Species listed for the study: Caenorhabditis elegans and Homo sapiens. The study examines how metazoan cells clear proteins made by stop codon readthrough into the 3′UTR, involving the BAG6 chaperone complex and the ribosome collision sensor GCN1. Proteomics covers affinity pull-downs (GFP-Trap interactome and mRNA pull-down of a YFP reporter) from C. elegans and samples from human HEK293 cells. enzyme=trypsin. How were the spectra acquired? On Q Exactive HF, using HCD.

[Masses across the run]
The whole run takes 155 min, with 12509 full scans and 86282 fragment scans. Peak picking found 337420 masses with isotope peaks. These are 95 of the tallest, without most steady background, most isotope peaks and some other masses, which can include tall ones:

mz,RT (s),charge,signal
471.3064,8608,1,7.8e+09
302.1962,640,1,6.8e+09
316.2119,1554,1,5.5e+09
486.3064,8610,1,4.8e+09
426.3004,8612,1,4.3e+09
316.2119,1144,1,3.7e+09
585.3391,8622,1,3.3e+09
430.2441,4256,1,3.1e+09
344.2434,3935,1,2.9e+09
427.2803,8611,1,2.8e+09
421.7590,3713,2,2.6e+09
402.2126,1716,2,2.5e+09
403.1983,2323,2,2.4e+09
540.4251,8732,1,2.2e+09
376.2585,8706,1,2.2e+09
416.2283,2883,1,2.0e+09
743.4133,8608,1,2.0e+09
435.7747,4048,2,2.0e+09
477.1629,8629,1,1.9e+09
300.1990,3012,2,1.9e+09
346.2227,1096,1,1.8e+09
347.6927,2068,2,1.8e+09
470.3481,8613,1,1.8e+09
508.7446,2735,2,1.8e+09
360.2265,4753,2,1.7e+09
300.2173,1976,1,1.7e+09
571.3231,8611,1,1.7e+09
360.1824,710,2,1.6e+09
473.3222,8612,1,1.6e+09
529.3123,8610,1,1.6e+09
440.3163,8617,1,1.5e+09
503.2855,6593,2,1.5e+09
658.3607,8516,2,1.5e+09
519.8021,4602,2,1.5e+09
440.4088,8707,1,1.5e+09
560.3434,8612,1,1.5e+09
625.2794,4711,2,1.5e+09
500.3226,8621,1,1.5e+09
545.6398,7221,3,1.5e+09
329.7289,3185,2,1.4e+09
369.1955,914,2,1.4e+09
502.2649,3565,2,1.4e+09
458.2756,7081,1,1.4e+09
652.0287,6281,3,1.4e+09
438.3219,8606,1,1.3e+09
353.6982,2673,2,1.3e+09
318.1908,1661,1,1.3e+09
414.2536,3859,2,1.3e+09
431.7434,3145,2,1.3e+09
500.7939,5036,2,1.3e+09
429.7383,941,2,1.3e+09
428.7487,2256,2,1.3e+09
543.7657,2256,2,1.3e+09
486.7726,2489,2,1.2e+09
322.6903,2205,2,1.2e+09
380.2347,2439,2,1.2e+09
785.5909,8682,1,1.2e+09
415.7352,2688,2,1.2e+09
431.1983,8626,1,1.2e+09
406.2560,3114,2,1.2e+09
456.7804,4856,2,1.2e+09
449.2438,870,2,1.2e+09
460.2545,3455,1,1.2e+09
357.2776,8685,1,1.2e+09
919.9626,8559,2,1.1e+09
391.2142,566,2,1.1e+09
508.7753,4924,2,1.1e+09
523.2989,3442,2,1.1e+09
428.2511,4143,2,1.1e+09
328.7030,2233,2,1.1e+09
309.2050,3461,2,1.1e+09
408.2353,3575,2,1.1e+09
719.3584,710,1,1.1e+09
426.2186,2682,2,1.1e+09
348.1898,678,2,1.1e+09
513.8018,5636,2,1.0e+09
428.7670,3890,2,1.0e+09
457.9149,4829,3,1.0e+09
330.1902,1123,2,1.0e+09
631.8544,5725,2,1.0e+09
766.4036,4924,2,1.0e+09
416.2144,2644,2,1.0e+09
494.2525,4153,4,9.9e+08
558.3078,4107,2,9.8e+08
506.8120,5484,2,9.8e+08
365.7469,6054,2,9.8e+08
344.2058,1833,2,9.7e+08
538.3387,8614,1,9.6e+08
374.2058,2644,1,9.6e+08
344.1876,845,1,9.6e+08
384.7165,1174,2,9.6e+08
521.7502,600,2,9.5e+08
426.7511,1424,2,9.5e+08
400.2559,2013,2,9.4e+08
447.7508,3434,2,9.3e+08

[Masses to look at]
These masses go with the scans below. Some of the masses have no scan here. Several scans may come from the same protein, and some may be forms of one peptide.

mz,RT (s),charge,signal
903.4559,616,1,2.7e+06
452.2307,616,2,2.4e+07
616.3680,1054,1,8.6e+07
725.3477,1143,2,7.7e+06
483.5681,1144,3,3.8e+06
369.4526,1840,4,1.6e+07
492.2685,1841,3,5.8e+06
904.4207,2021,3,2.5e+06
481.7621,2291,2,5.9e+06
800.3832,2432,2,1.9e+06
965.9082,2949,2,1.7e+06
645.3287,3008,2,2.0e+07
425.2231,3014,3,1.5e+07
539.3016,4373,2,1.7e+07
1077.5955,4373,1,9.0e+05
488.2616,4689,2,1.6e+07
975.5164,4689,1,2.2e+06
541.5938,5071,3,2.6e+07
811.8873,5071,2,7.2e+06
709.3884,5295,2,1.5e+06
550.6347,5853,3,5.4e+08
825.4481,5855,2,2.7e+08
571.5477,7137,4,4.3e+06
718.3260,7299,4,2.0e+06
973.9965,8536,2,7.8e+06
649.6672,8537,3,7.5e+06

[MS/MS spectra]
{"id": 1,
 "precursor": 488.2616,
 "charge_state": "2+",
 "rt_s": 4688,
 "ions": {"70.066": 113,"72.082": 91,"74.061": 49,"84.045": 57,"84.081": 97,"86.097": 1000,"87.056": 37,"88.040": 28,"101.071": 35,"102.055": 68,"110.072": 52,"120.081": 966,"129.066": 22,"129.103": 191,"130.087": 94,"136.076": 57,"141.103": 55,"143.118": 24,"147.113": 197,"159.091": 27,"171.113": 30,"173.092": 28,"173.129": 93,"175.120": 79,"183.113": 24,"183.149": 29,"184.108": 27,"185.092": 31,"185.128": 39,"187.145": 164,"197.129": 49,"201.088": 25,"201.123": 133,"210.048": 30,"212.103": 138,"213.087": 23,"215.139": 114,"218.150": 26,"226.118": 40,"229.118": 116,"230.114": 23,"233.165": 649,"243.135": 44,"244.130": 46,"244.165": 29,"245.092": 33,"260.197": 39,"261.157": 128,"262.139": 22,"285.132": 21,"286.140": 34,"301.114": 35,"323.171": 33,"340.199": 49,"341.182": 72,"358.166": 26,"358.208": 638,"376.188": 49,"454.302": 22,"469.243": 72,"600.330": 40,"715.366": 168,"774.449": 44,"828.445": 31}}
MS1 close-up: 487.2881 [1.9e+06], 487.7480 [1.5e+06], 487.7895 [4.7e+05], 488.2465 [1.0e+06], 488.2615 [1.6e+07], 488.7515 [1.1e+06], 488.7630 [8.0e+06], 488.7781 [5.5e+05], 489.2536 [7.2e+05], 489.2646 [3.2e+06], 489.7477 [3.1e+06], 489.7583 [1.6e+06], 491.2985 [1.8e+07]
Likeliest peptide: FIDLEPNK, 99%
From: Ig-like and fibronectin type-III domain-containing protein 2 (igdb-2, O18023) (or a close relative)
Peaks accounted for: 147.11 -> y1 | 358.21 -> y3 | 244.13 -> y4 2+ | 600.33 -> y5 | 828.45 -> y7 | 261.16 -> b2 | 376.19 -> b3 | 715.37 -> b6 | 129.10 -> y1-H2O | 130.09 -> y1-NH3 | 340.20 -> y3-H2O | 341.18 -> y3-NH3 | 469.24 -> y4-H2O | 233.17 -> a2 | 184.11 -> internal PN-CO | 201.12 -> internal ID-CO | 212.10 -> internal PN | 215.14 -> internal LE-CO | 229.12 -> internal ID | 243.14 -> internal LE | 70.07 -> P immonium | 84.05 -> E-H2O immonium | 84.08 -> K-NH3 immonium | 86.10 -> L/I immonium | 87.06 -> N immonium | 88.04 -> D immonium | 102.06 -> E immonium | 120.08 -> F immonium

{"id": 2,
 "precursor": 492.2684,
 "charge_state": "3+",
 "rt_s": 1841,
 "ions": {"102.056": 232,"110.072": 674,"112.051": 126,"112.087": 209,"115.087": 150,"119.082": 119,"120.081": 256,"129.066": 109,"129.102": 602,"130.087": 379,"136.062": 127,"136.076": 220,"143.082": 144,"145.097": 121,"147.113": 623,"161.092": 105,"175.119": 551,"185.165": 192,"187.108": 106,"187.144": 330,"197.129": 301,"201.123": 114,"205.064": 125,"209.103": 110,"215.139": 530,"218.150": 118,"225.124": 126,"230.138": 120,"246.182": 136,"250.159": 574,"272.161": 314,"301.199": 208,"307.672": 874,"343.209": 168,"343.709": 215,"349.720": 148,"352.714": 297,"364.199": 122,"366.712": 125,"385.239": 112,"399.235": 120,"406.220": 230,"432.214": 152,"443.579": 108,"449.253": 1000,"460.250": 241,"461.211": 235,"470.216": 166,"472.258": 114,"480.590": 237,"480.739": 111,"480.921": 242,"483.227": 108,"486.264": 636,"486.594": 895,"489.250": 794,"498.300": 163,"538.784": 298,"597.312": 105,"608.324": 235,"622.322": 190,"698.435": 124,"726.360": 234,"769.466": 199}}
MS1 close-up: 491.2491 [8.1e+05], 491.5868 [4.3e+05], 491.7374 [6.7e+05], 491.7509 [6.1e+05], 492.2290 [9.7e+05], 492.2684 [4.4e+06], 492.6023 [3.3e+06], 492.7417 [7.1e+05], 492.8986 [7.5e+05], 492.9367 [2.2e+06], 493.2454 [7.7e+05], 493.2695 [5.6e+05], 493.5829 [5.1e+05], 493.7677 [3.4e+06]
Likeliest peptide: EIRVPHEDRAPR, 99%
From: Plectin/eS10 N-terminal domain-containing protein (rps-10, O01869)
Peaks accounted for: 175.12 -> y1 | 343.21 -> y3 | 250.16 -> y4 2+ | 307.67 -> y5 2+ | 489.25 -> y8 2+ | 538.78 -> y9 2+ | 449.25 -> y11 3+ | 399.24 -> b3 | 498.30 -> b4 | 366.71 -> b6 2+ | 597.31 -> y5-NH3 | 726.36 -> y6-NH3 | 432.21 -> y7-NH3 2+ | 480.74 -> y8-NH3 2+ | 608.32 -> y10-NH3 2+ | 225.12 -> b2-H2O | 102.06 -> a1 | 215.14 -> a2 | 486.26 -> p-H2O 3+ | 486.59 -> p-NH3 3+ | 197.13 -> internal VP | 110.07 -> H immonium | 112.09 -> R-NH3 immonium

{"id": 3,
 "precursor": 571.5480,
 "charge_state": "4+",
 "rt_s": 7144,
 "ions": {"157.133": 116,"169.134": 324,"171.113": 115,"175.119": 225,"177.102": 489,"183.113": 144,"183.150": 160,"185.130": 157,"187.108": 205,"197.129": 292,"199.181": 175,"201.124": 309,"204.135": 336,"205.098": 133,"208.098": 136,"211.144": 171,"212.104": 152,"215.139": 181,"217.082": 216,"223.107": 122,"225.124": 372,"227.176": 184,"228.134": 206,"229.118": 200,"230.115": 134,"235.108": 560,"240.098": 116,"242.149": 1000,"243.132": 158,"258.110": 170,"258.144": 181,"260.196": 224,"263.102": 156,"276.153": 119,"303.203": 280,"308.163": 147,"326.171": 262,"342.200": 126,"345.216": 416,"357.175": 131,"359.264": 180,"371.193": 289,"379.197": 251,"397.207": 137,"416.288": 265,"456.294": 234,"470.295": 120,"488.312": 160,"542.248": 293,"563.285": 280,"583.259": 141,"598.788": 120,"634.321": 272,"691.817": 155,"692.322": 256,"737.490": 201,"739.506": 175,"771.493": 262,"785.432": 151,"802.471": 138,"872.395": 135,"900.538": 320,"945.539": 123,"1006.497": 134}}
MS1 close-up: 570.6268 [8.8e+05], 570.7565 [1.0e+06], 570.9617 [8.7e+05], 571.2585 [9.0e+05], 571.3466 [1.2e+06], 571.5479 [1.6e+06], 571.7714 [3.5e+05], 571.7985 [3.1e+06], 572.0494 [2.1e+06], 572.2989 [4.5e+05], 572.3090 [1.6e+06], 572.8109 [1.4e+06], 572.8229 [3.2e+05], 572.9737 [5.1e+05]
Likeliest peptide: DFNAK[Carboxymethyl]THPNIEGVSNLEVIK, 35%
From: Plectin/eS10 N-terminal domain-containing protein (rps-10, O01869), if the peptide is right
Peaks accounted for: 260.20 -> y2 | 359.26 -> y3 | 488.31 -> y4 | 802.47 -> y7 | 263.10 -> b2 | 872.40 -> b7 | 542.25 -> b9 2+ | 598.79 -> b10 2+ | 691.82 -> b12 2+ | 470.30 -> y4-H2O | 785.43 -> y7-NH3 | 235.11 -> a2 | 692.32 -> b12 2+ isotope

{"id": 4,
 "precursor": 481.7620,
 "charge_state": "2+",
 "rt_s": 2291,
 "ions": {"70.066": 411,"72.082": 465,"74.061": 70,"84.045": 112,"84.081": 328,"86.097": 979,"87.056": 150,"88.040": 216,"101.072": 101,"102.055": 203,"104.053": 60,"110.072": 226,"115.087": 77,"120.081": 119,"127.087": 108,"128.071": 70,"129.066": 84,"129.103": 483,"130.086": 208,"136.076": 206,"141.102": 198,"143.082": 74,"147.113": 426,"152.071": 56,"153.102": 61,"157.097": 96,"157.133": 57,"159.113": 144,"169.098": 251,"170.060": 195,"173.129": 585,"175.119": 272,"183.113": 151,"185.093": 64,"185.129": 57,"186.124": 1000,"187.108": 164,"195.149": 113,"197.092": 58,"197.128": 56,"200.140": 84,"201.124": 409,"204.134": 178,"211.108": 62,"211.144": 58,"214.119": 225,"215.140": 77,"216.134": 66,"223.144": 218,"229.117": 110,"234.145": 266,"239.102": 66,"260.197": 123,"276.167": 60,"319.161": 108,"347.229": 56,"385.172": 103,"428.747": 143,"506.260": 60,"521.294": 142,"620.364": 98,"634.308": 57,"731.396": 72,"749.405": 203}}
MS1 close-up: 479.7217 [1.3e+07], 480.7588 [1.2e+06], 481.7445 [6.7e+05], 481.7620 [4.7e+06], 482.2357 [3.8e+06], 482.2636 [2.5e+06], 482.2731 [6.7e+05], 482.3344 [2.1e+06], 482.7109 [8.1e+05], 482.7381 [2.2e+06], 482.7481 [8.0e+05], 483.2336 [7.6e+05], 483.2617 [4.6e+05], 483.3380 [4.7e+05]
Likeliest peptide: NVEVSSISK, 99%
From: Ig-like and fibronectin type-III domain-containing protein 2 (igdb-2, O18023) (or a close relative)
Peaks accounted for: 147.11 -> y1 | 234.15 -> y2 | 347.23 -> y3 | 521.29 -> y5 | 620.36 -> y6 | 749.41 -> y7 | 214.12 -> b2 | 129.10 -> y1-H2O | 130.09 -> y1-NH3 | 216.13 -> y2-H2O | 731.40 -> y7-H2O | 197.09 -> b2-NH3 | 87.06 -> a1 | 186.12 -> a2 | 72.08 -> V immonium | 84.05 -> E-H2O immonium | 84.08 -> K-NH3 immonium | 86.10 -> L/I immonium | 102.06 -> E immonium

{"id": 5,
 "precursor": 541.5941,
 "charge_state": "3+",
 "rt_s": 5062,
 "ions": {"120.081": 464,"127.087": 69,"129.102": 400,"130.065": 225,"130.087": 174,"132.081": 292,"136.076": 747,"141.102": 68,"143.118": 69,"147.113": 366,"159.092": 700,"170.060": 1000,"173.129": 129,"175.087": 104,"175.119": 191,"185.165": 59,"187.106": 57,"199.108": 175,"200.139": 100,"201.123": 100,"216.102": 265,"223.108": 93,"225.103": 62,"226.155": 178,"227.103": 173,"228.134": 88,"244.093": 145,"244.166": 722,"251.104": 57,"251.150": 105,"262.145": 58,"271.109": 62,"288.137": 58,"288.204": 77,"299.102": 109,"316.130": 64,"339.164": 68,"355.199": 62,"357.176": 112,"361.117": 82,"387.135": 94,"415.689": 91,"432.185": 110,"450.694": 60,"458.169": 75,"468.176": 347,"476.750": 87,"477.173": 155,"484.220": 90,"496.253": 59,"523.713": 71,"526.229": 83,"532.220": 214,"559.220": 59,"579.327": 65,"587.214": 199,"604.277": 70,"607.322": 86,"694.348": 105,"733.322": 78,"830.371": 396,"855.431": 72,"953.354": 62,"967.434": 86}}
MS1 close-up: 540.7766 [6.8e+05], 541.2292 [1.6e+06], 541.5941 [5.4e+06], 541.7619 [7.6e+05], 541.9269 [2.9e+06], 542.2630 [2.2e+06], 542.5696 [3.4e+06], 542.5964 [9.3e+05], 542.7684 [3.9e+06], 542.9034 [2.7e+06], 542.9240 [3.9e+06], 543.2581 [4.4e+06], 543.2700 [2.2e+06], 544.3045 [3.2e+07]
Likeliest peptide: WENLLHPEC[Carbamidomethyl]AEPK, 99%
From: Probable holocytochrome-c-type synthase (cchl-1, P53703)
Peaks accounted for: 147.11 -> y1 | 244.17 -> y2 | 187.11 -> y3 2+ | 604.28 -> y5 | 733.32 -> y6 | 830.37 -> y7 | 415.69 -> y7 2+ | 967.43 -> y8 | 484.22 -> y8 2+ | 316.13 -> b2 | 129.10 -> y1-H2O | 130.09 -> y1-NH3 | 226.16 -> y2-H2O | 355.20 -> y3-H2O | 526.23 -> b4-NH3 | 288.14 -> a2 | 339.16 -> internal ENL-H2O | 357.18 -> internal ENL | 361.12 -> internal EC[Carbamidomethyl]A | 387.14 -> internal PEC[Carbamidomethyl] | 458.17 -> internal PEC[Carbamidomethyl]A | 587.21 -> internal PEC[Carbamidomethyl]AE | 159.09 -> W immonium

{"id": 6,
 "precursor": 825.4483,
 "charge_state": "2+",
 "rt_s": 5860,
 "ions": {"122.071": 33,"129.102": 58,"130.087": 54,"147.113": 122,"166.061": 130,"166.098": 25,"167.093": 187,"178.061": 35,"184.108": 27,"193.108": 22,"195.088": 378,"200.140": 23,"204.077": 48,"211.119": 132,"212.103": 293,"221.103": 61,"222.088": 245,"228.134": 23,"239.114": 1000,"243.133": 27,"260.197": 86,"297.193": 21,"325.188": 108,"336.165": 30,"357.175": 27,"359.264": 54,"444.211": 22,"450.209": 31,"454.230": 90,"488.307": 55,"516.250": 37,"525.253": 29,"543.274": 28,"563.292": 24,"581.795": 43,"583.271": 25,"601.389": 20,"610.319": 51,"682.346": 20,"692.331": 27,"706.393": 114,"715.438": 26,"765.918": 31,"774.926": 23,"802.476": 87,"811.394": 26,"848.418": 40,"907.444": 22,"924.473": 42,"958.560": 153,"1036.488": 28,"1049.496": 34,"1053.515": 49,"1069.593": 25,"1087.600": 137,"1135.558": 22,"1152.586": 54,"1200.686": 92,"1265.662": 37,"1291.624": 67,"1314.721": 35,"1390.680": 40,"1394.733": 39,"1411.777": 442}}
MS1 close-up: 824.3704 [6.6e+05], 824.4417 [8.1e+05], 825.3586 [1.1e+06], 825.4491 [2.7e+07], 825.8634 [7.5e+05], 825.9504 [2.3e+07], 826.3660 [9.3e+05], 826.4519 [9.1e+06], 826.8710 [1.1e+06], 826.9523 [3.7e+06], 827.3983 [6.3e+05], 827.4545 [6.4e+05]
Likeliest peptide: THPNIEGVSNLEVIK, 99%
From: Plectin/eS10 N-terminal domain-containing protein (rps-10, O01869)
Peaks accounted for: 147.11 -> y1 | 260.20 -> y2 | 359.26 -> y3 | 488.31 -> y4 | 601.39 -> y5 | 715.44 -> y6 | 802.48 -> y7 | 958.56 -> y9 | 1087.60 -> y10 | 1200.69 -> y11 | 1314.72 -> y12 | 1411.78 -> y13 | 706.39 -> y13 2+ | 774.93 -> y14 2+ | 239.11 -> b2 | 336.17 -> b3 | 450.21 -> b4 | 563.29 -> b5 | 692.33 -> b6 | 848.42 -> b8 | 1049.50 -> b10 | 525.25 -> b10 2+ | 581.80 -> b11 2+ | 1291.62 -> b12 | 1390.68 -> b13 | 129.10 -> y1-H2O | 130.09 -> y1-NH3 | 1069.59 -> y10-H2O | 1394.73 -> y13-NH3 | 765.92 -> y14-H2O 2+ | 221.10 -> b2-H2O | 516.25 -> b10-H2O 2+ | 211.12 -> a2 | 184.11 -> internal PN-CO | 200.14 -> internal NI-CO | 212.10 -> internal PN | 228.13 -> internal NI | 243.13 -> internal IE | 325.19 -> internal PNI | 357.18 -> internal NIE | 444.21 -> internal SNLE | 454.23 -> internal PNIE | 610.32 -> internal PNIEGV

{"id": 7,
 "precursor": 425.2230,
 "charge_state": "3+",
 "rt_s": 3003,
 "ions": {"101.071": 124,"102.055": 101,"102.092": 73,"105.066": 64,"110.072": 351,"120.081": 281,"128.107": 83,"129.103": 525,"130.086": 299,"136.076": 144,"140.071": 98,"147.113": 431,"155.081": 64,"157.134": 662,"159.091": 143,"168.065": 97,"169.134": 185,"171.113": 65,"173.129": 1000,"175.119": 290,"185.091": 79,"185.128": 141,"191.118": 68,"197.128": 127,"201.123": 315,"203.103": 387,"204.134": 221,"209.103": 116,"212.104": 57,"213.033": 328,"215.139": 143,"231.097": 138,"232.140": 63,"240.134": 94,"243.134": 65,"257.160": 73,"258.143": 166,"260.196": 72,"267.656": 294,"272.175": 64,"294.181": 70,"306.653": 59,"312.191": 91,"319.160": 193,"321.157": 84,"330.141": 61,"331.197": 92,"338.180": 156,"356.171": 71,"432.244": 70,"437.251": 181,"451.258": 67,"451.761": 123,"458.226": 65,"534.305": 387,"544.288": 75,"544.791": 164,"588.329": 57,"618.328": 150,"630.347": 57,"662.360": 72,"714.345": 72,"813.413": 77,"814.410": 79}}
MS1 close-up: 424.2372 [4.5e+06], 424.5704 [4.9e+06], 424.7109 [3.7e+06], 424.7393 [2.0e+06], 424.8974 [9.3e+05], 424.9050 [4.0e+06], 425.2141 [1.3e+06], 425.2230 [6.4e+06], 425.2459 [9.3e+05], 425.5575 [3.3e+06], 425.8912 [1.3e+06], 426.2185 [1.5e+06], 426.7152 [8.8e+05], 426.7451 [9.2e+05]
Likeliest peptide: VTEAGPGGAPVYR, 99%
From: Plectin/eS10 N-terminal domain-containing protein (rps-10, O01869)
Peaks accounted for: 175.12 -> y1 | 338.18 -> y2 | 437.25 -> y3 | 534.31 -> y4 | 267.66 -> y4 2+ | 662.36 -> y6 | 201.12 -> b2 | 458.23 -> b5 | 321.16 -> y2-NH3 | 173.13 -> a2 | 212.10 -> internal GPG | 102.06 -> E immonium | 136.08 -> Y immonium

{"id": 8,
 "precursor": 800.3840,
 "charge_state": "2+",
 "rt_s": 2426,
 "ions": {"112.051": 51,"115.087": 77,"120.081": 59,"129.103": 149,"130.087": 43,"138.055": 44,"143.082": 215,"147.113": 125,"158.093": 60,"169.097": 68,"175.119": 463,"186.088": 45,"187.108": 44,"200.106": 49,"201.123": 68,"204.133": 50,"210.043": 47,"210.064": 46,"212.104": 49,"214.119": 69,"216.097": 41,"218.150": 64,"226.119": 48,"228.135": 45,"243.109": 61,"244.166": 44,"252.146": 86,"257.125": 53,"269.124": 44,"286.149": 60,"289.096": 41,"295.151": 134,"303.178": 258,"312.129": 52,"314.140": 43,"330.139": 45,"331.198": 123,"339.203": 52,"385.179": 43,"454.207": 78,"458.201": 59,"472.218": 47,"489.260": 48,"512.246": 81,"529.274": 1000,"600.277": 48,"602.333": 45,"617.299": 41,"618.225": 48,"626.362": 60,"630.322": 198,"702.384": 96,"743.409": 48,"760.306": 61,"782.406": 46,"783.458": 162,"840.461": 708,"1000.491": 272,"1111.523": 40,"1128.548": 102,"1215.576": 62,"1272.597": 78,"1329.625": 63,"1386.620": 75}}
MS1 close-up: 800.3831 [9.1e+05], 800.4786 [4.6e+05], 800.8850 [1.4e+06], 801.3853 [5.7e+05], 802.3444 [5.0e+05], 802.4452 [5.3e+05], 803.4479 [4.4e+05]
Likeliest peptide: AAAGGGSQC[Carbamidomethyl]PLTPEQR, 99%
From: Probable holocytochrome-c-type synthase (cchl-1, P53703)
Peaks accounted for: 175.12 -> y1 | 303.18 -> y2 | 529.27 -> y4 | 630.32 -> y5 | 743.41 -> y6 | 840.46 -> y7 | 1000.49 -> y8 | 1128.55 -> y9 | 1215.58 -> y10 | 1272.60 -> y11 | 1329.63 -> y12 | 143.08 -> b2 | 214.12 -> b3 | 385.18 -> b6 | 472.22 -> b7 | 600.28 -> b8 | 760.31 -> b9 | 158.09 -> y1-NH3 | 286.15 -> y2-NH3 | 512.25 -> y4-NH3 | 1111.52 -> y9-NH3 | 454.21 -> b7-H2O | 115.09 -> a2 | 186.09 -> internal AGG | 216.10 -> internal SQ | 243.11 -> internal AGGG | 257.13 -> internal AAGG | 289.10 -> internal QC[Carbamidomethyl] | 330.14 -> internal GGSQ

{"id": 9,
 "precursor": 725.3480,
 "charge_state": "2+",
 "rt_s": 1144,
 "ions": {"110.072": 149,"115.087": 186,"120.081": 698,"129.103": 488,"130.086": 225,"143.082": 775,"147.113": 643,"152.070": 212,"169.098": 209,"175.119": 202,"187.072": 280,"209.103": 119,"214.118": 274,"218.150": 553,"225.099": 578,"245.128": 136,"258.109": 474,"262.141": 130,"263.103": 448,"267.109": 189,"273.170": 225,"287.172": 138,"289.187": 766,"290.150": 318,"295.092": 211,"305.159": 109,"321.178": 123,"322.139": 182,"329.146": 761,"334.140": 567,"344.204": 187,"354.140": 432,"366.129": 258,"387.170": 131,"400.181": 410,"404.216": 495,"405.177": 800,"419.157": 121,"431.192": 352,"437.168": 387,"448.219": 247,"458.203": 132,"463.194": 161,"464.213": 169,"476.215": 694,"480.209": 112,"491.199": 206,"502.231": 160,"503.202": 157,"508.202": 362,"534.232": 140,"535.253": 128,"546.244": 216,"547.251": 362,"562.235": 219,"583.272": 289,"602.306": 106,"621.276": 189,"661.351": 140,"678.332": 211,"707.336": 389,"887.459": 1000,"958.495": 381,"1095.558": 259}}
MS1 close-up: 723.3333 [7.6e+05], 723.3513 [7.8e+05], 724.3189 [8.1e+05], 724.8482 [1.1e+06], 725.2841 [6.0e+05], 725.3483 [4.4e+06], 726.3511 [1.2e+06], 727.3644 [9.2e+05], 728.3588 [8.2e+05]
Likeliest peptide: SHEHAPSEVSNVR selected as M+1, 70%
From: Ig-like and fibronectin type-III domain-containing protein 2 (igdb-2, O18023) (or a close relative), if the peptide is right
Peaks accounted for: 175.12 -> y1 | 887.46 -> y8 | 958.50 -> y9 | 1095.56 -> y10 | 225.10 -> b2 | 354.14 -> b3 | 491.20 -> b4 | 562.24 -> b5 | 110.07 -> H immonium

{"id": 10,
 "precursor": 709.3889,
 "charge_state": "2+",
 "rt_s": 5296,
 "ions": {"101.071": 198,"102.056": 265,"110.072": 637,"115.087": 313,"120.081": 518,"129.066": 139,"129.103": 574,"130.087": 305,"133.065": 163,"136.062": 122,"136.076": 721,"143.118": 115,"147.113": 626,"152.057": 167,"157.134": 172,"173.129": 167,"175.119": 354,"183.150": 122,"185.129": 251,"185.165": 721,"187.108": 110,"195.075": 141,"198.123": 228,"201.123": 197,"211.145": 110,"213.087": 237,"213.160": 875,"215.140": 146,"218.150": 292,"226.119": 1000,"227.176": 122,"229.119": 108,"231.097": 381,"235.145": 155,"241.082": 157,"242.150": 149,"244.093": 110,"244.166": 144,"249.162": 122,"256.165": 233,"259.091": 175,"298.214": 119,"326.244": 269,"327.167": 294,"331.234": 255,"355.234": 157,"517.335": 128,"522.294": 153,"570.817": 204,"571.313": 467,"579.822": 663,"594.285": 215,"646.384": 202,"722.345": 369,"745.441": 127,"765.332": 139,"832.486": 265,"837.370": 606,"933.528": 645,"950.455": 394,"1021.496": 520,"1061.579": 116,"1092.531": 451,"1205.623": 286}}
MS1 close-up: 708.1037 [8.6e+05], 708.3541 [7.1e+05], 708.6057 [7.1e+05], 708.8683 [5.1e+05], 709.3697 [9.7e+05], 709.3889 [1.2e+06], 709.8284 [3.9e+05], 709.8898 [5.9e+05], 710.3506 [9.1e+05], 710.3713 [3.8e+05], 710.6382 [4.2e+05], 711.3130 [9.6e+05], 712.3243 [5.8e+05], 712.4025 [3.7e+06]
Likeliest peptide: VLLAAIDQGTSSSR, 99%
From: Probable glycerol kinase (R11F4.1, Q21944)
Peaks accounted for: 175.12 -> y1 | 594.29 -> y6 | 722.35 -> y7 | 837.37 -> y8 | 950.46 -> y9 | 1021.50 -> y10 | 1092.53 -> y11 | 1205.62 -> y12 | 213.16 -> b2 | 326.24 -> b3 | 185.17 -> a2 | 256.17 -> internal LAA | 298.21 -> internal LLA | 101.07 -> Q immonium

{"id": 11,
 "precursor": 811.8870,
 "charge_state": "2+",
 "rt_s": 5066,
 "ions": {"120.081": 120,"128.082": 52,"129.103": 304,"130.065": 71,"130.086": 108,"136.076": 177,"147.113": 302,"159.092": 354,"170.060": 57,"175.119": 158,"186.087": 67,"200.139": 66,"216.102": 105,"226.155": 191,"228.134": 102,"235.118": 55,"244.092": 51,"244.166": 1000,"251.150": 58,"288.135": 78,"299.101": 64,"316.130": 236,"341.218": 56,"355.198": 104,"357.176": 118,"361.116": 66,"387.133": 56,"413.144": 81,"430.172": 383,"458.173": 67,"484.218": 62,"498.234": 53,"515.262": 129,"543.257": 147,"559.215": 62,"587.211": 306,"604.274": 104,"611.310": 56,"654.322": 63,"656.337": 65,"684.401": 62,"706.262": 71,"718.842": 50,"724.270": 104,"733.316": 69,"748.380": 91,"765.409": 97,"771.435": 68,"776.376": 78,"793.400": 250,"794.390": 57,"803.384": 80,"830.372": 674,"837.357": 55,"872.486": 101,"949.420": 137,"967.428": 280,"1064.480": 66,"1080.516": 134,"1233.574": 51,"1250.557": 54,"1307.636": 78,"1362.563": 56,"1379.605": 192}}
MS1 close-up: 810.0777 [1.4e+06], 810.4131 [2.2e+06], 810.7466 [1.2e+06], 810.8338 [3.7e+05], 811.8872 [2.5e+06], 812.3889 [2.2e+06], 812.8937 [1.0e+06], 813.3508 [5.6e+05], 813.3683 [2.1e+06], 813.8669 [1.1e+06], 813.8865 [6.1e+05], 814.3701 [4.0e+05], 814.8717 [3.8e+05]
Same neutral mass as scan 5, in a different charge state and at about the same time. Shared peaks include scan 5's b2, y1, y2, y5, y6, y7, y8 and y8 2+.
Likeliest peptide: WENLLHPEC[Carbamidomethyl]AEPK, 99%
From: Probable holocytochrome-c-type synthase (cchl-1, P53703)
Peaks accounted for: 147.11 -> y1 | 244.17 -> y2 | 604.27 -> y5 | 733.32 -> y6 | 830.37 -> y7 | 967.43 -> y8 | 484.22 -> y8 2+ | 1080.52 -> y9 | 1307.64 -> y11 | 654.32 -> y11 2+ | 718.84 -> y12 2+ | 316.13 -> b2 | 430.17 -> b3 | 543.26 -> b4 | 656.34 -> b5 | 793.40 -> b6 | 1250.56 -> b10 | 1379.61 -> b11 | 129.10 -> y1-H2O | 130.09 -> y1-NH3 | 226.16 -> y2-H2O | 355.20 -> y3-H2O | 949.42 -> y8-H2O | 413.14 -> b3-NH3 | 776.38 -> b6-NH3 | 1362.56 -> b11-NH3 | 288.14 -> a2 | 515.26 -> a4 | 765.41 -> a6 | 200.14 -> internal NL-CO | 228.13 -> internal NL | 235.12 -> internal HP | 244.09 -> internal EN | 251.15 -> internal LH | 341.22 -> internal NLL | 357.18 -> internal ENL | 361.12 -> internal EC[Carbamidomethyl]A | 387.13 -> internal PEC[Carbamidomethyl] | 458.17 -> internal PEC[Carbamidomethyl]A | 587.21 -> internal PEC[Carbamidomethyl]AE | 159.09 -> W immonium

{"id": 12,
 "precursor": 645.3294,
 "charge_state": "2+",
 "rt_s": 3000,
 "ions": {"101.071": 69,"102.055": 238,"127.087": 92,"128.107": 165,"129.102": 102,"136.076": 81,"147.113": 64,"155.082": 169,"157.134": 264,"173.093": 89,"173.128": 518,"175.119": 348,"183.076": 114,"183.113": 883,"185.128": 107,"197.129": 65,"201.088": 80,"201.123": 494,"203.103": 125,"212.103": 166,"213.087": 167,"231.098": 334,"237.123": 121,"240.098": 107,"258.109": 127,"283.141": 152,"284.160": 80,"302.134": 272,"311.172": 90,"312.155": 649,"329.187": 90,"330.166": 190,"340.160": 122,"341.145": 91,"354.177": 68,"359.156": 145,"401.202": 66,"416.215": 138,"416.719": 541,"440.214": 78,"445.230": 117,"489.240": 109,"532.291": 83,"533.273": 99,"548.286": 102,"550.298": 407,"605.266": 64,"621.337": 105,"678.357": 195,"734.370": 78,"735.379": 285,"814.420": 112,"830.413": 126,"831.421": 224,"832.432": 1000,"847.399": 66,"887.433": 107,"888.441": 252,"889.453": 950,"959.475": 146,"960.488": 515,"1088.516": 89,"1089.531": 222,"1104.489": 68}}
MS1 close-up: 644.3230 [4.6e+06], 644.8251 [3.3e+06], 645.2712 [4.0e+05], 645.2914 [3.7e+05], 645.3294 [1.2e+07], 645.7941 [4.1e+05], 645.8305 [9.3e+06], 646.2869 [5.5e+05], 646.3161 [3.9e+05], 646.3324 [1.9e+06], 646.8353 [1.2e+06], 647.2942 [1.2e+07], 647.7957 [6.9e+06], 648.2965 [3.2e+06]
Compared with scan 7, this peptide measures about 16.00 Da heavier. The peaks in common include that scan's b2 and y1. Moved by the same mass: scan 7's y4 to 550.30, y6 to 678.36.
Likeliest peptide: VTEAGPGGAP[Oxidation]VYR, 60%
From: Plectin/eS10 N-terminal domain-containing protein (rps-10, O01869), if the peptide is right
Peaks accounted for: 175.12 -> y1 | 550.30 -> y4 | 621.34 -> y5 | 678.36 -> y6 | 735.38 -> y7 | 832.43 -> y8 | 416.72 -> y8 2+ | 889.45 -> y9 | 445.23 -> y9 2+ | 960.49 -> y10 | 1089.53 -> y11 | 201.12 -> b2 | 330.17 -> b3 | 401.20 -> b4 | 532.29 -> y4-H2O | 533.27 -> y4-NH3 | 183.11 -> b2-H2O | 312.16 -> b3-H2O | 440.21 -> b5-H2O | 173.13 -> a2 | 127.09 -> internal GP-CO | 155.08 -> internal GP | 173.09 -> internal EA-CO | 183.08 -> internal EA-H2O | 201.09 -> internal EA | 203.10 -> internal TE-CO | 212.10 -> internal GPG | 213.09 -> internal TE-H2O | 231.10 -> internal TE | 240.10 -> internal EAG-H2O | 258.11 -> internal EAG | 283.14 -> internal AGPG | 284.16 -> internal AP[Oxidation]V | 302.13 -> internal TEA | 359.16 -> internal TEAG | 102.06 -> E immonium | 136.08 -> Y immonium

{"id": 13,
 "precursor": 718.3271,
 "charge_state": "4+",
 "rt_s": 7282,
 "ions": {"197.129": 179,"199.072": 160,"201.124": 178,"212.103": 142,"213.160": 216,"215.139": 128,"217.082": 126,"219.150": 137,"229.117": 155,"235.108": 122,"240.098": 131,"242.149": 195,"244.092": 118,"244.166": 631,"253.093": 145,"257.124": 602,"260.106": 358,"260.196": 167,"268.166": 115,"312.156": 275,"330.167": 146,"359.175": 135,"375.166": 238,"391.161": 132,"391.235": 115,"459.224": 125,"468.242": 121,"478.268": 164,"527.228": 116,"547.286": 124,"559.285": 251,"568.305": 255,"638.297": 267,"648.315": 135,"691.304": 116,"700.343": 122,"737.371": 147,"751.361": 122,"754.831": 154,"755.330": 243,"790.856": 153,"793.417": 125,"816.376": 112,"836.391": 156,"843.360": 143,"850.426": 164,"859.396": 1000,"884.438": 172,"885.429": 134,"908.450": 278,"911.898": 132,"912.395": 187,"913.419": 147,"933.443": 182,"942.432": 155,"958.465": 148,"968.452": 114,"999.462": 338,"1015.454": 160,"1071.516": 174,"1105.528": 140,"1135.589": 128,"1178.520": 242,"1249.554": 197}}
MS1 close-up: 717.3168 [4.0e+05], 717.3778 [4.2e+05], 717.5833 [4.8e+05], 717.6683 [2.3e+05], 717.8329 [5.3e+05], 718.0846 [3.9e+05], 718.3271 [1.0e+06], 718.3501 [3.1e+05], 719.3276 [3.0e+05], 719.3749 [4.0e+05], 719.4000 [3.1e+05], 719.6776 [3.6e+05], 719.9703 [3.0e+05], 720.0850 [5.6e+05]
Likeliest peptide: no reliable match

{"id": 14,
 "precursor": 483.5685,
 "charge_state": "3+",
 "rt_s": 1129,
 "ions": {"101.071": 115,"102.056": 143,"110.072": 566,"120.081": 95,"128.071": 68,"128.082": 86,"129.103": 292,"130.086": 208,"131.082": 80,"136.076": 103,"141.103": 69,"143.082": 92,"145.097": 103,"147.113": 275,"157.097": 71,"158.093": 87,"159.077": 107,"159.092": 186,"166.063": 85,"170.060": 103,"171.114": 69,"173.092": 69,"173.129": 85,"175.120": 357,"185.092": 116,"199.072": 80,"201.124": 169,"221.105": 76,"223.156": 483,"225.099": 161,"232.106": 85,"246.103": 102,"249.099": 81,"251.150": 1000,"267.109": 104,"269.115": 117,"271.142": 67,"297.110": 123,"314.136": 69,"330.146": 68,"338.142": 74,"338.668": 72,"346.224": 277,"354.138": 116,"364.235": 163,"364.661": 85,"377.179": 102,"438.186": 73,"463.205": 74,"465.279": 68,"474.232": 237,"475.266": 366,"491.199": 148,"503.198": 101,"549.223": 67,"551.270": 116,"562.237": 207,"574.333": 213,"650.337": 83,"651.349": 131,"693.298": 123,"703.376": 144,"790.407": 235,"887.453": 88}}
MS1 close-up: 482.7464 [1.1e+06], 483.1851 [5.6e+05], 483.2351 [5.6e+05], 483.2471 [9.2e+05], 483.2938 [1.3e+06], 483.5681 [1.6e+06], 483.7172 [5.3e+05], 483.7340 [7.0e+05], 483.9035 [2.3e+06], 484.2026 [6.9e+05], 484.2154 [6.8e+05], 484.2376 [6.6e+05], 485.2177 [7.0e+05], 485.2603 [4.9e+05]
Likeliest peptide: SHEHAPSEVSNVR, 99%
From: Ig-like and fibronectin type-III domain-containing protein 2 (igdb-2, O18023) (or a close relative)
Peaks accounted for: 175.12 -> y1 | 475.27 -> y4 | 574.33 -> y5 | 703.38 -> y6 | 790.41 -> y7 | 887.45 -> y8 | 225.10 -> b2 | 354.14 -> b3 | 491.20 -> b4 | 246.10 -> b4 2+ | 562.24 -> b5 | 330.15 -> b6 2+ | 438.19 -> b8 2+ | 158.09 -> y1-NH3 | 364.66 -> b7-H2O 2+ | 463.21 -> a4 | 314.14 -> internal PSE | 102.06 -> E immonium | 110.07 -> H immonium

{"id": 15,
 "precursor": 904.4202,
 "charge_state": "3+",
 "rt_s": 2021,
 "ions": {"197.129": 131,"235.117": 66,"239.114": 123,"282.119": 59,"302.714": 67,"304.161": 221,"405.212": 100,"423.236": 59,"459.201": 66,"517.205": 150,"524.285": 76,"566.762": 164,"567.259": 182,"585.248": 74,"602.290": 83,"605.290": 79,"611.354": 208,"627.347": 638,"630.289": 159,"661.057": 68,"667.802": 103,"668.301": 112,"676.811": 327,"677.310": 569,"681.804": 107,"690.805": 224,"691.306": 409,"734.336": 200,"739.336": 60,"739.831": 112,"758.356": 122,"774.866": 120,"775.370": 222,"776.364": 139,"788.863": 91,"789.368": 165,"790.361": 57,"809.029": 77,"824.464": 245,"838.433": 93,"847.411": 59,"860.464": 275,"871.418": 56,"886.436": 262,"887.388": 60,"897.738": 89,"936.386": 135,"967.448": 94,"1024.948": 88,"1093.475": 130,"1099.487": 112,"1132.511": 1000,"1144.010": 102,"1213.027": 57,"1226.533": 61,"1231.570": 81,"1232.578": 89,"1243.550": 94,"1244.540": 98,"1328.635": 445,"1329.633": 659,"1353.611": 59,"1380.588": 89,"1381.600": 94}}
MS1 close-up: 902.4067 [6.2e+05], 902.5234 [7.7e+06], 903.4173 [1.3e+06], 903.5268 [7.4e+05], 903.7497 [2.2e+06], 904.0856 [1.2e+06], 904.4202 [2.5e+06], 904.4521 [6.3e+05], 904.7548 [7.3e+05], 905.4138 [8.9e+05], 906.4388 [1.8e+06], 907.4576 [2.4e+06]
Likeliest peptide: ALTHTHDAHDSGHPVPVSDEAETER selected as M+3, 99%
From: EF-hand domain-containing protein (CELE_T04F3.4, Q22159)
Peaks accounted for: 304.16 -> y2 | 405.21 -> y3 | 605.29 -> y5 | 734.34 -> y6 | 936.39 -> y8 | 1132.51 -> y10 | 566.76 -> y10 2+ | 1231.57 -> y11 | 1328.64 -> y12 | 423.24 -> b4 | 524.29 -> b5 | 776.36 -> b7 | 847.41 -> b8 | 1099.49 -> b10 | 1243.55 -> b12 | 1380.59 -> b13 | 690.81 -> b13 2+ | 739.34 -> b14 2+ | 788.86 -> b15 2+ | 758.36 -> b7-H2O | 681.80 -> b13-H2O 2+ | 897.74 -> p-NH3 3+ | 282.12 -> internal SGH | 567.26 -> y10 2+ isotope | 691.31 -> b13 2+ isotope | 739.83 -> b14 2+ isotope | 789.37 -> b15 2+ isotope | 1232.58 -> y11 isotope | 1329.63 -> y12 isotope | 1381.60 -> b13 isotope

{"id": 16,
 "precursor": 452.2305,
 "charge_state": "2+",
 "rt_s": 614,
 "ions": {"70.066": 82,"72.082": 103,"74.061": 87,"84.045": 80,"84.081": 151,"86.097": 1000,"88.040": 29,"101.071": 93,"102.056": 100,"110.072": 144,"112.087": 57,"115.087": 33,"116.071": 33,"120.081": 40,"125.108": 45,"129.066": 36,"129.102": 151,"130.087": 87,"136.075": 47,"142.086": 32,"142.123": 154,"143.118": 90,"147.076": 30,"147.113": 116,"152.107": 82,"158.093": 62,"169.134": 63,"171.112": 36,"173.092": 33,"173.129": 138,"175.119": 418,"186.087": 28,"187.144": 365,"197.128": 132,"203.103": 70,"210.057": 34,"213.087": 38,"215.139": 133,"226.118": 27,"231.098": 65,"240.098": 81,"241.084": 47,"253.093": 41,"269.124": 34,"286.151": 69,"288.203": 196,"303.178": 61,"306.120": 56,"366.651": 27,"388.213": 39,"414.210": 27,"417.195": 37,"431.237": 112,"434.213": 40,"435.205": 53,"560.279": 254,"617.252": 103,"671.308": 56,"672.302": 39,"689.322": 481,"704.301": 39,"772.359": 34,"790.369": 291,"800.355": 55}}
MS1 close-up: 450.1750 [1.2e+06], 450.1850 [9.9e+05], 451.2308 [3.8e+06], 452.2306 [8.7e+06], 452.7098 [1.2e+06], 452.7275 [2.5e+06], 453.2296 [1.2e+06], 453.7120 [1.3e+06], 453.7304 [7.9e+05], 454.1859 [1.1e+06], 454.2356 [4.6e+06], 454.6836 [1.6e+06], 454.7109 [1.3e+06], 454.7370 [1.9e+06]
Likeliest peptide: LTEEQQR, 99%
From: EF-hand domain-containing protein (CELE_T04F3.4, Q22159)
Peaks accounted for: 175.12 -> y1 | 303.18 -> y2 | 431.24 -> y3 | 560.28 -> y4 | 689.32 -> y5 | 790.37 -> y6 | 215.14 -> b2 | 158.09 -> y1-NH3 | 286.15 -> y2-NH3 | 414.21 -> y3-NH3 | 671.31 -> y5-H2O | 672.30 -> y5-NH3 | 772.36 -> y6-H2O | 197.13 -> b2-H2O | 187.14 -> a2 | 203.10 -> internal TE-CO | 213.09 -> internal TE-H2O | 231.10 -> internal TE | 74.06 -> T immonium | 84.05 -> E-H2O immonium | 86.10 -> L/I immonium | 101.07 -> Q immonium | 102.06 -> E immonium | 112.09 -> R-NH3 immonium

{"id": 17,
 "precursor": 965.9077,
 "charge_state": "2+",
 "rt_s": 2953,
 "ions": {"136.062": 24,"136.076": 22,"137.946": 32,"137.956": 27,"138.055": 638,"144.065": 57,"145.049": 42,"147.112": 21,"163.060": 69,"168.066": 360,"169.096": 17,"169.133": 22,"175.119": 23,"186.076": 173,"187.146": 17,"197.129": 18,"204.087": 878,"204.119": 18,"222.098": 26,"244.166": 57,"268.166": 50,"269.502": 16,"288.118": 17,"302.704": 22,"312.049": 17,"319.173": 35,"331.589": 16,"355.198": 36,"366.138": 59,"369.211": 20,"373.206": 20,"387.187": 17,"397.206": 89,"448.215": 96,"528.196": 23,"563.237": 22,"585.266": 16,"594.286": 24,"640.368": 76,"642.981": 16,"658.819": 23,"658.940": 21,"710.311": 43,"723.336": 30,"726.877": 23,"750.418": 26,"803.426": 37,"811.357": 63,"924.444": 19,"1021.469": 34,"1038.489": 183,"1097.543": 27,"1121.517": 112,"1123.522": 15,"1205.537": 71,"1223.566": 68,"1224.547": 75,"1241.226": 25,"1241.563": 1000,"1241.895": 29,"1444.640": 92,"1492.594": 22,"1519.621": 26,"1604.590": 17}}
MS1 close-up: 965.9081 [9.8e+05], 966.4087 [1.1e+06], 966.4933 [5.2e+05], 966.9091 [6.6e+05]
Likeliest peptide: N[Glycan:HexNAc2Hex3]LTFDESGR, 90%
From: Ig-like and fibronectin type-III domain-containing protein 2 (igdb-2, O18023)
Peaks accounted for: 175.12 -> y1 | 319.17 -> y3 | 448.22 -> y4 | 563.24 -> y5 | 710.31 -> y6 | 811.36 -> y7 | 924.44 -> y8 | 138.06 -> HexNAc fragment oxonium | 144.07 -> HexNAc fragment oxonium | 168.07 -> HexNAc-2H2O oxonium | 186.08 -> HexNAc-H2O oxonium | 204.09 -> HexNAc oxonium | 366.14 -> HexHexNAc oxonium | 528.20 -> Hex2HexNAc oxonium | 1038.49 -> Y0 | 1241.56 -> Y1 | 1444.64 -> Y2

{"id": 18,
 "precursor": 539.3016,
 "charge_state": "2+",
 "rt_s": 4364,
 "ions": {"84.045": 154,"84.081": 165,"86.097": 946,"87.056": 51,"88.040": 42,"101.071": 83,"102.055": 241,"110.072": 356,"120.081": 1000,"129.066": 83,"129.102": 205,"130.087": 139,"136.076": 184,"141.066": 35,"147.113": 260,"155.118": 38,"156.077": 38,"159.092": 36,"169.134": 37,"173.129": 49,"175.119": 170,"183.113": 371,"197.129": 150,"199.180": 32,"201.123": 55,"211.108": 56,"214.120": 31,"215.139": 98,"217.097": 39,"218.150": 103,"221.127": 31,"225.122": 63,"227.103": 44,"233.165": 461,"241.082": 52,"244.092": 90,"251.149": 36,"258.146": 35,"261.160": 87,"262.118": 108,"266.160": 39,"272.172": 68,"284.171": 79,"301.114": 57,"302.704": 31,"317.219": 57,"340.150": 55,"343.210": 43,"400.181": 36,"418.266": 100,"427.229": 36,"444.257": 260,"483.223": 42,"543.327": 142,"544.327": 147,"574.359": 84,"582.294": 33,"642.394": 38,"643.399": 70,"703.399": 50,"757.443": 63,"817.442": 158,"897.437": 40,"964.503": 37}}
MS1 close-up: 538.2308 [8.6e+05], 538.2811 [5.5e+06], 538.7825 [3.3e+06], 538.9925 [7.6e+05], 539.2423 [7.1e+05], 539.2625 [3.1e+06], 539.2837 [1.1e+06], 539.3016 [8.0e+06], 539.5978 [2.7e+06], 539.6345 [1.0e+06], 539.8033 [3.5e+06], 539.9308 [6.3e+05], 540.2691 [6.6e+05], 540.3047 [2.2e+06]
Likeliest peptide: LFNEGVTVAK, 99%
From: Plectin/eS10 N-terminal domain-containing protein (rps-10, O01869)
Peaks accounted for: 147.11 -> y1 | 218.15 -> y2 | 317.22 -> y3 | 418.27 -> y4 | 574.36 -> y6 | 703.40 -> y7 | 817.44 -> y8 | 964.50 -> y9 | 261.16 -> b2 | 129.10 -> y1-H2O | 130.09 -> y1-NH3 | 201.12 -> y2-NH3 | 233.17 -> a2 | 244.09 -> internal NE | 258.15 -> internal GVT | 262.12 -> internal FN | 301.11 -> internal NEG | 400.18 -> internal NEGV | 84.05 -> E-H2O immonium | 84.08 -> K-NH3 immonium | 86.10 -> L/I immonium | 87.06 -> N immonium | 102.06 -> E immonium | 120.08 -> F immonium

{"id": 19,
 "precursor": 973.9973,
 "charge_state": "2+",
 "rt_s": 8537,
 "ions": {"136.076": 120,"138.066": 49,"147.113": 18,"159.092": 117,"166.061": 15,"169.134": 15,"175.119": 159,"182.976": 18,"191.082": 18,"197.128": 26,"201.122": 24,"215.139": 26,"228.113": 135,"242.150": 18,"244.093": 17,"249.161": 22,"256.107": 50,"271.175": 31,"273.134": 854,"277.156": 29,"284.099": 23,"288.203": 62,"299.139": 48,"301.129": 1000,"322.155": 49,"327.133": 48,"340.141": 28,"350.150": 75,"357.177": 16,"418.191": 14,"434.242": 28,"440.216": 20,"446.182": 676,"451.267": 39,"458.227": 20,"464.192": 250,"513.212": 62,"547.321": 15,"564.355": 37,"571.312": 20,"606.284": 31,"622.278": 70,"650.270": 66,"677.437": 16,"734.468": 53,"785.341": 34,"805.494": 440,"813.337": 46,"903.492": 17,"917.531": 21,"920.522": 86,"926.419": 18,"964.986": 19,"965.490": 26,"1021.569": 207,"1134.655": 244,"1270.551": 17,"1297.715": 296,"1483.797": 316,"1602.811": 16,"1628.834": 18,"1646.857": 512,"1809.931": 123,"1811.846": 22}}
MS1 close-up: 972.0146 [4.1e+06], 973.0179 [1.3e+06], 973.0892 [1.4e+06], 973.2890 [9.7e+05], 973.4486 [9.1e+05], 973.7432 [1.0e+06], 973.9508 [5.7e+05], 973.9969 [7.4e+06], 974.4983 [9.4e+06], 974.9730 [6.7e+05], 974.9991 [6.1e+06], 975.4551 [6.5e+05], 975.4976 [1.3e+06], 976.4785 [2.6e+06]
Likeliest peptide: HYYWYLTDAGILYLR, 99%
From: Plectin/eS10 N-terminal domain-containing protein (rps-10, O01869)
Peaks accounted for: 175.12 -> y1 | 288.20 -> y2 | 451.27 -> y3 | 564.36 -> y4 | 677.44 -> y5 | 805.49 -> y7 | 920.52 -> y8 | 1021.57 -> y9 | 1134.66 -> y10 | 1297.72 -> y11 | 1483.80 -> y12 | 1646.86 -> y13 | 1809.93 -> y14 | 301.13 -> b2 | 464.19 -> b3 | 650.27 -> b4 | 813.34 -> b5 | 926.42 -> b6 | 1270.55 -> b10 | 271.18 -> y2-NH3 | 434.24 -> y3-NH3 | 547.32 -> y4-NH3 | 903.49 -> y8-NH3 | 446.18 -> b3-H2O | 273.13 -> a2 | 622.28 -> a4 | 785.34 -> a5 | 964.99 -> p-H2O 2+ | 965.49 -> p-NH3 2+ | 197.13 -> internal LT-H2O | 215.14 -> internal LT | 242.15 -> internal AGI | 244.09 -> internal DAG | 249.16 -> internal YL-CO | 277.16 -> internal YL | 299.14 -> internal YY-CO | 322.16 -> internal YW-CO | 327.13 -> internal YY | 350.15 -> internal YW | 357.18 -> internal DAGI | 513.21 -> internal YYW | 136.08 -> Y immonium | 159.09 -> W immonium

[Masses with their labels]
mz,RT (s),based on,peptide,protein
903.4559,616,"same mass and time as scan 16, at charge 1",LTEEQQR,EF-hand domain-containing protein (Q22159)
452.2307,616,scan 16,LTEEQQR,EF-hand domain-containing protein (Q22159)
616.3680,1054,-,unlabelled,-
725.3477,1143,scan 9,SHEHAPSEVSNVR selected as M+1 (uncertain),"igdb-2 (or a close relative), if the peptide is right"
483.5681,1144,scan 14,SHEHAPSEVSNVR,igdb-2 (or a close relative)
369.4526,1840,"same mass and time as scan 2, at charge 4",EIRVPHEDRAPR,rps-10
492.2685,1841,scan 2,EIRVPHEDRAPR,rps-10
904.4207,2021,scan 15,ALTHTHDAHDSGHPVPVSDEAETER selected as M+3,EF-hand domain-containing protein (Q22159)
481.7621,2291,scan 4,NVEVSSISK,igdb-2 (or a close relative)
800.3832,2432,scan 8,AAAGGGSQC[Carbamidomethyl]PLTPEQR,cchl-1
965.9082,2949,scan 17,N[Glycan:HexNAc2Hex3]LTFDESGR,igdb-2
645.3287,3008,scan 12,VTEAGPGGAP[Oxidation]VYR (uncertain),"rps-10, if the peptide is right"
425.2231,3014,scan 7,VTEAGPGGAPVYR,rps-10
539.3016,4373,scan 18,LFNEGVTVAK,rps-10
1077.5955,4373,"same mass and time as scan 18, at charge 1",LFNEGVTVAK,rps-10
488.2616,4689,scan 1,FIDLEPNK,igdb-2 (or a close relative)
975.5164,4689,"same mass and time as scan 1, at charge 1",FIDLEPNK,igdb-2 (or a close relative)
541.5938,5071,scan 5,WENLLHPEC[Carbamidomethyl]AEPK,cchl-1
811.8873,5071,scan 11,WENLLHPEC[Carbamidomethyl]AEPK,cchl-1
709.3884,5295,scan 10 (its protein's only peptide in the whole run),VLLAAIDQGTSSSR,R11F4.1 (rests on one peptide)
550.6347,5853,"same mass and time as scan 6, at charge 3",THPNIEGVSNLEVIK,rps-10
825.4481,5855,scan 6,THPNIEGVSNLEVIK,rps-10
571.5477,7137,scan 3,DFNAK[Carboxymethyl]THPNIEGVSNLEVIK (only a guess),"rps-10, if the peptide is right"
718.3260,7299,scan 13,unlabelled,-
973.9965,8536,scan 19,HYYWYLTDAGILYLR,rps-10
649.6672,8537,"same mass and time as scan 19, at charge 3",HYYWYLTDAGILYLR,rps-10

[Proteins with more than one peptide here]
- Scans 1, 4, 14 and 17: 4 peptides of Ig-like and fibronectin type-III domain-containing protein 2 (igdb-2, O18023). These scans cover residues 143-151, 830-838, 879-886 and 1310-1322 of its 1526 residues. 3 of the peptides could also come from a close relative. Scan 9 may belong here too.
- Scans 2, 6, 7, 18 and 19: 5 peptides of Plectin/eS10 N-terminal domain-containing protein (rps-10, O01869). These scans cover residues 15-24, 31-45, 64-78, 98-109 and 126-138 of its 149 residues. Scans 3 and 12 may belong here too.
- Scans 5, 8 and 11: 2 peptides of Probable holocytochrome-c-type synthase (cchl-1, P53703). These scans cover residues 28-43 and 157-169 of its 280 residues.
- Scans 15 and 16: 2 peptides of EF-hand domain-containing protein (CELE_T04F3.4, Q22159). These scans cover residues 48-54 and 77-101 of its 127 residues.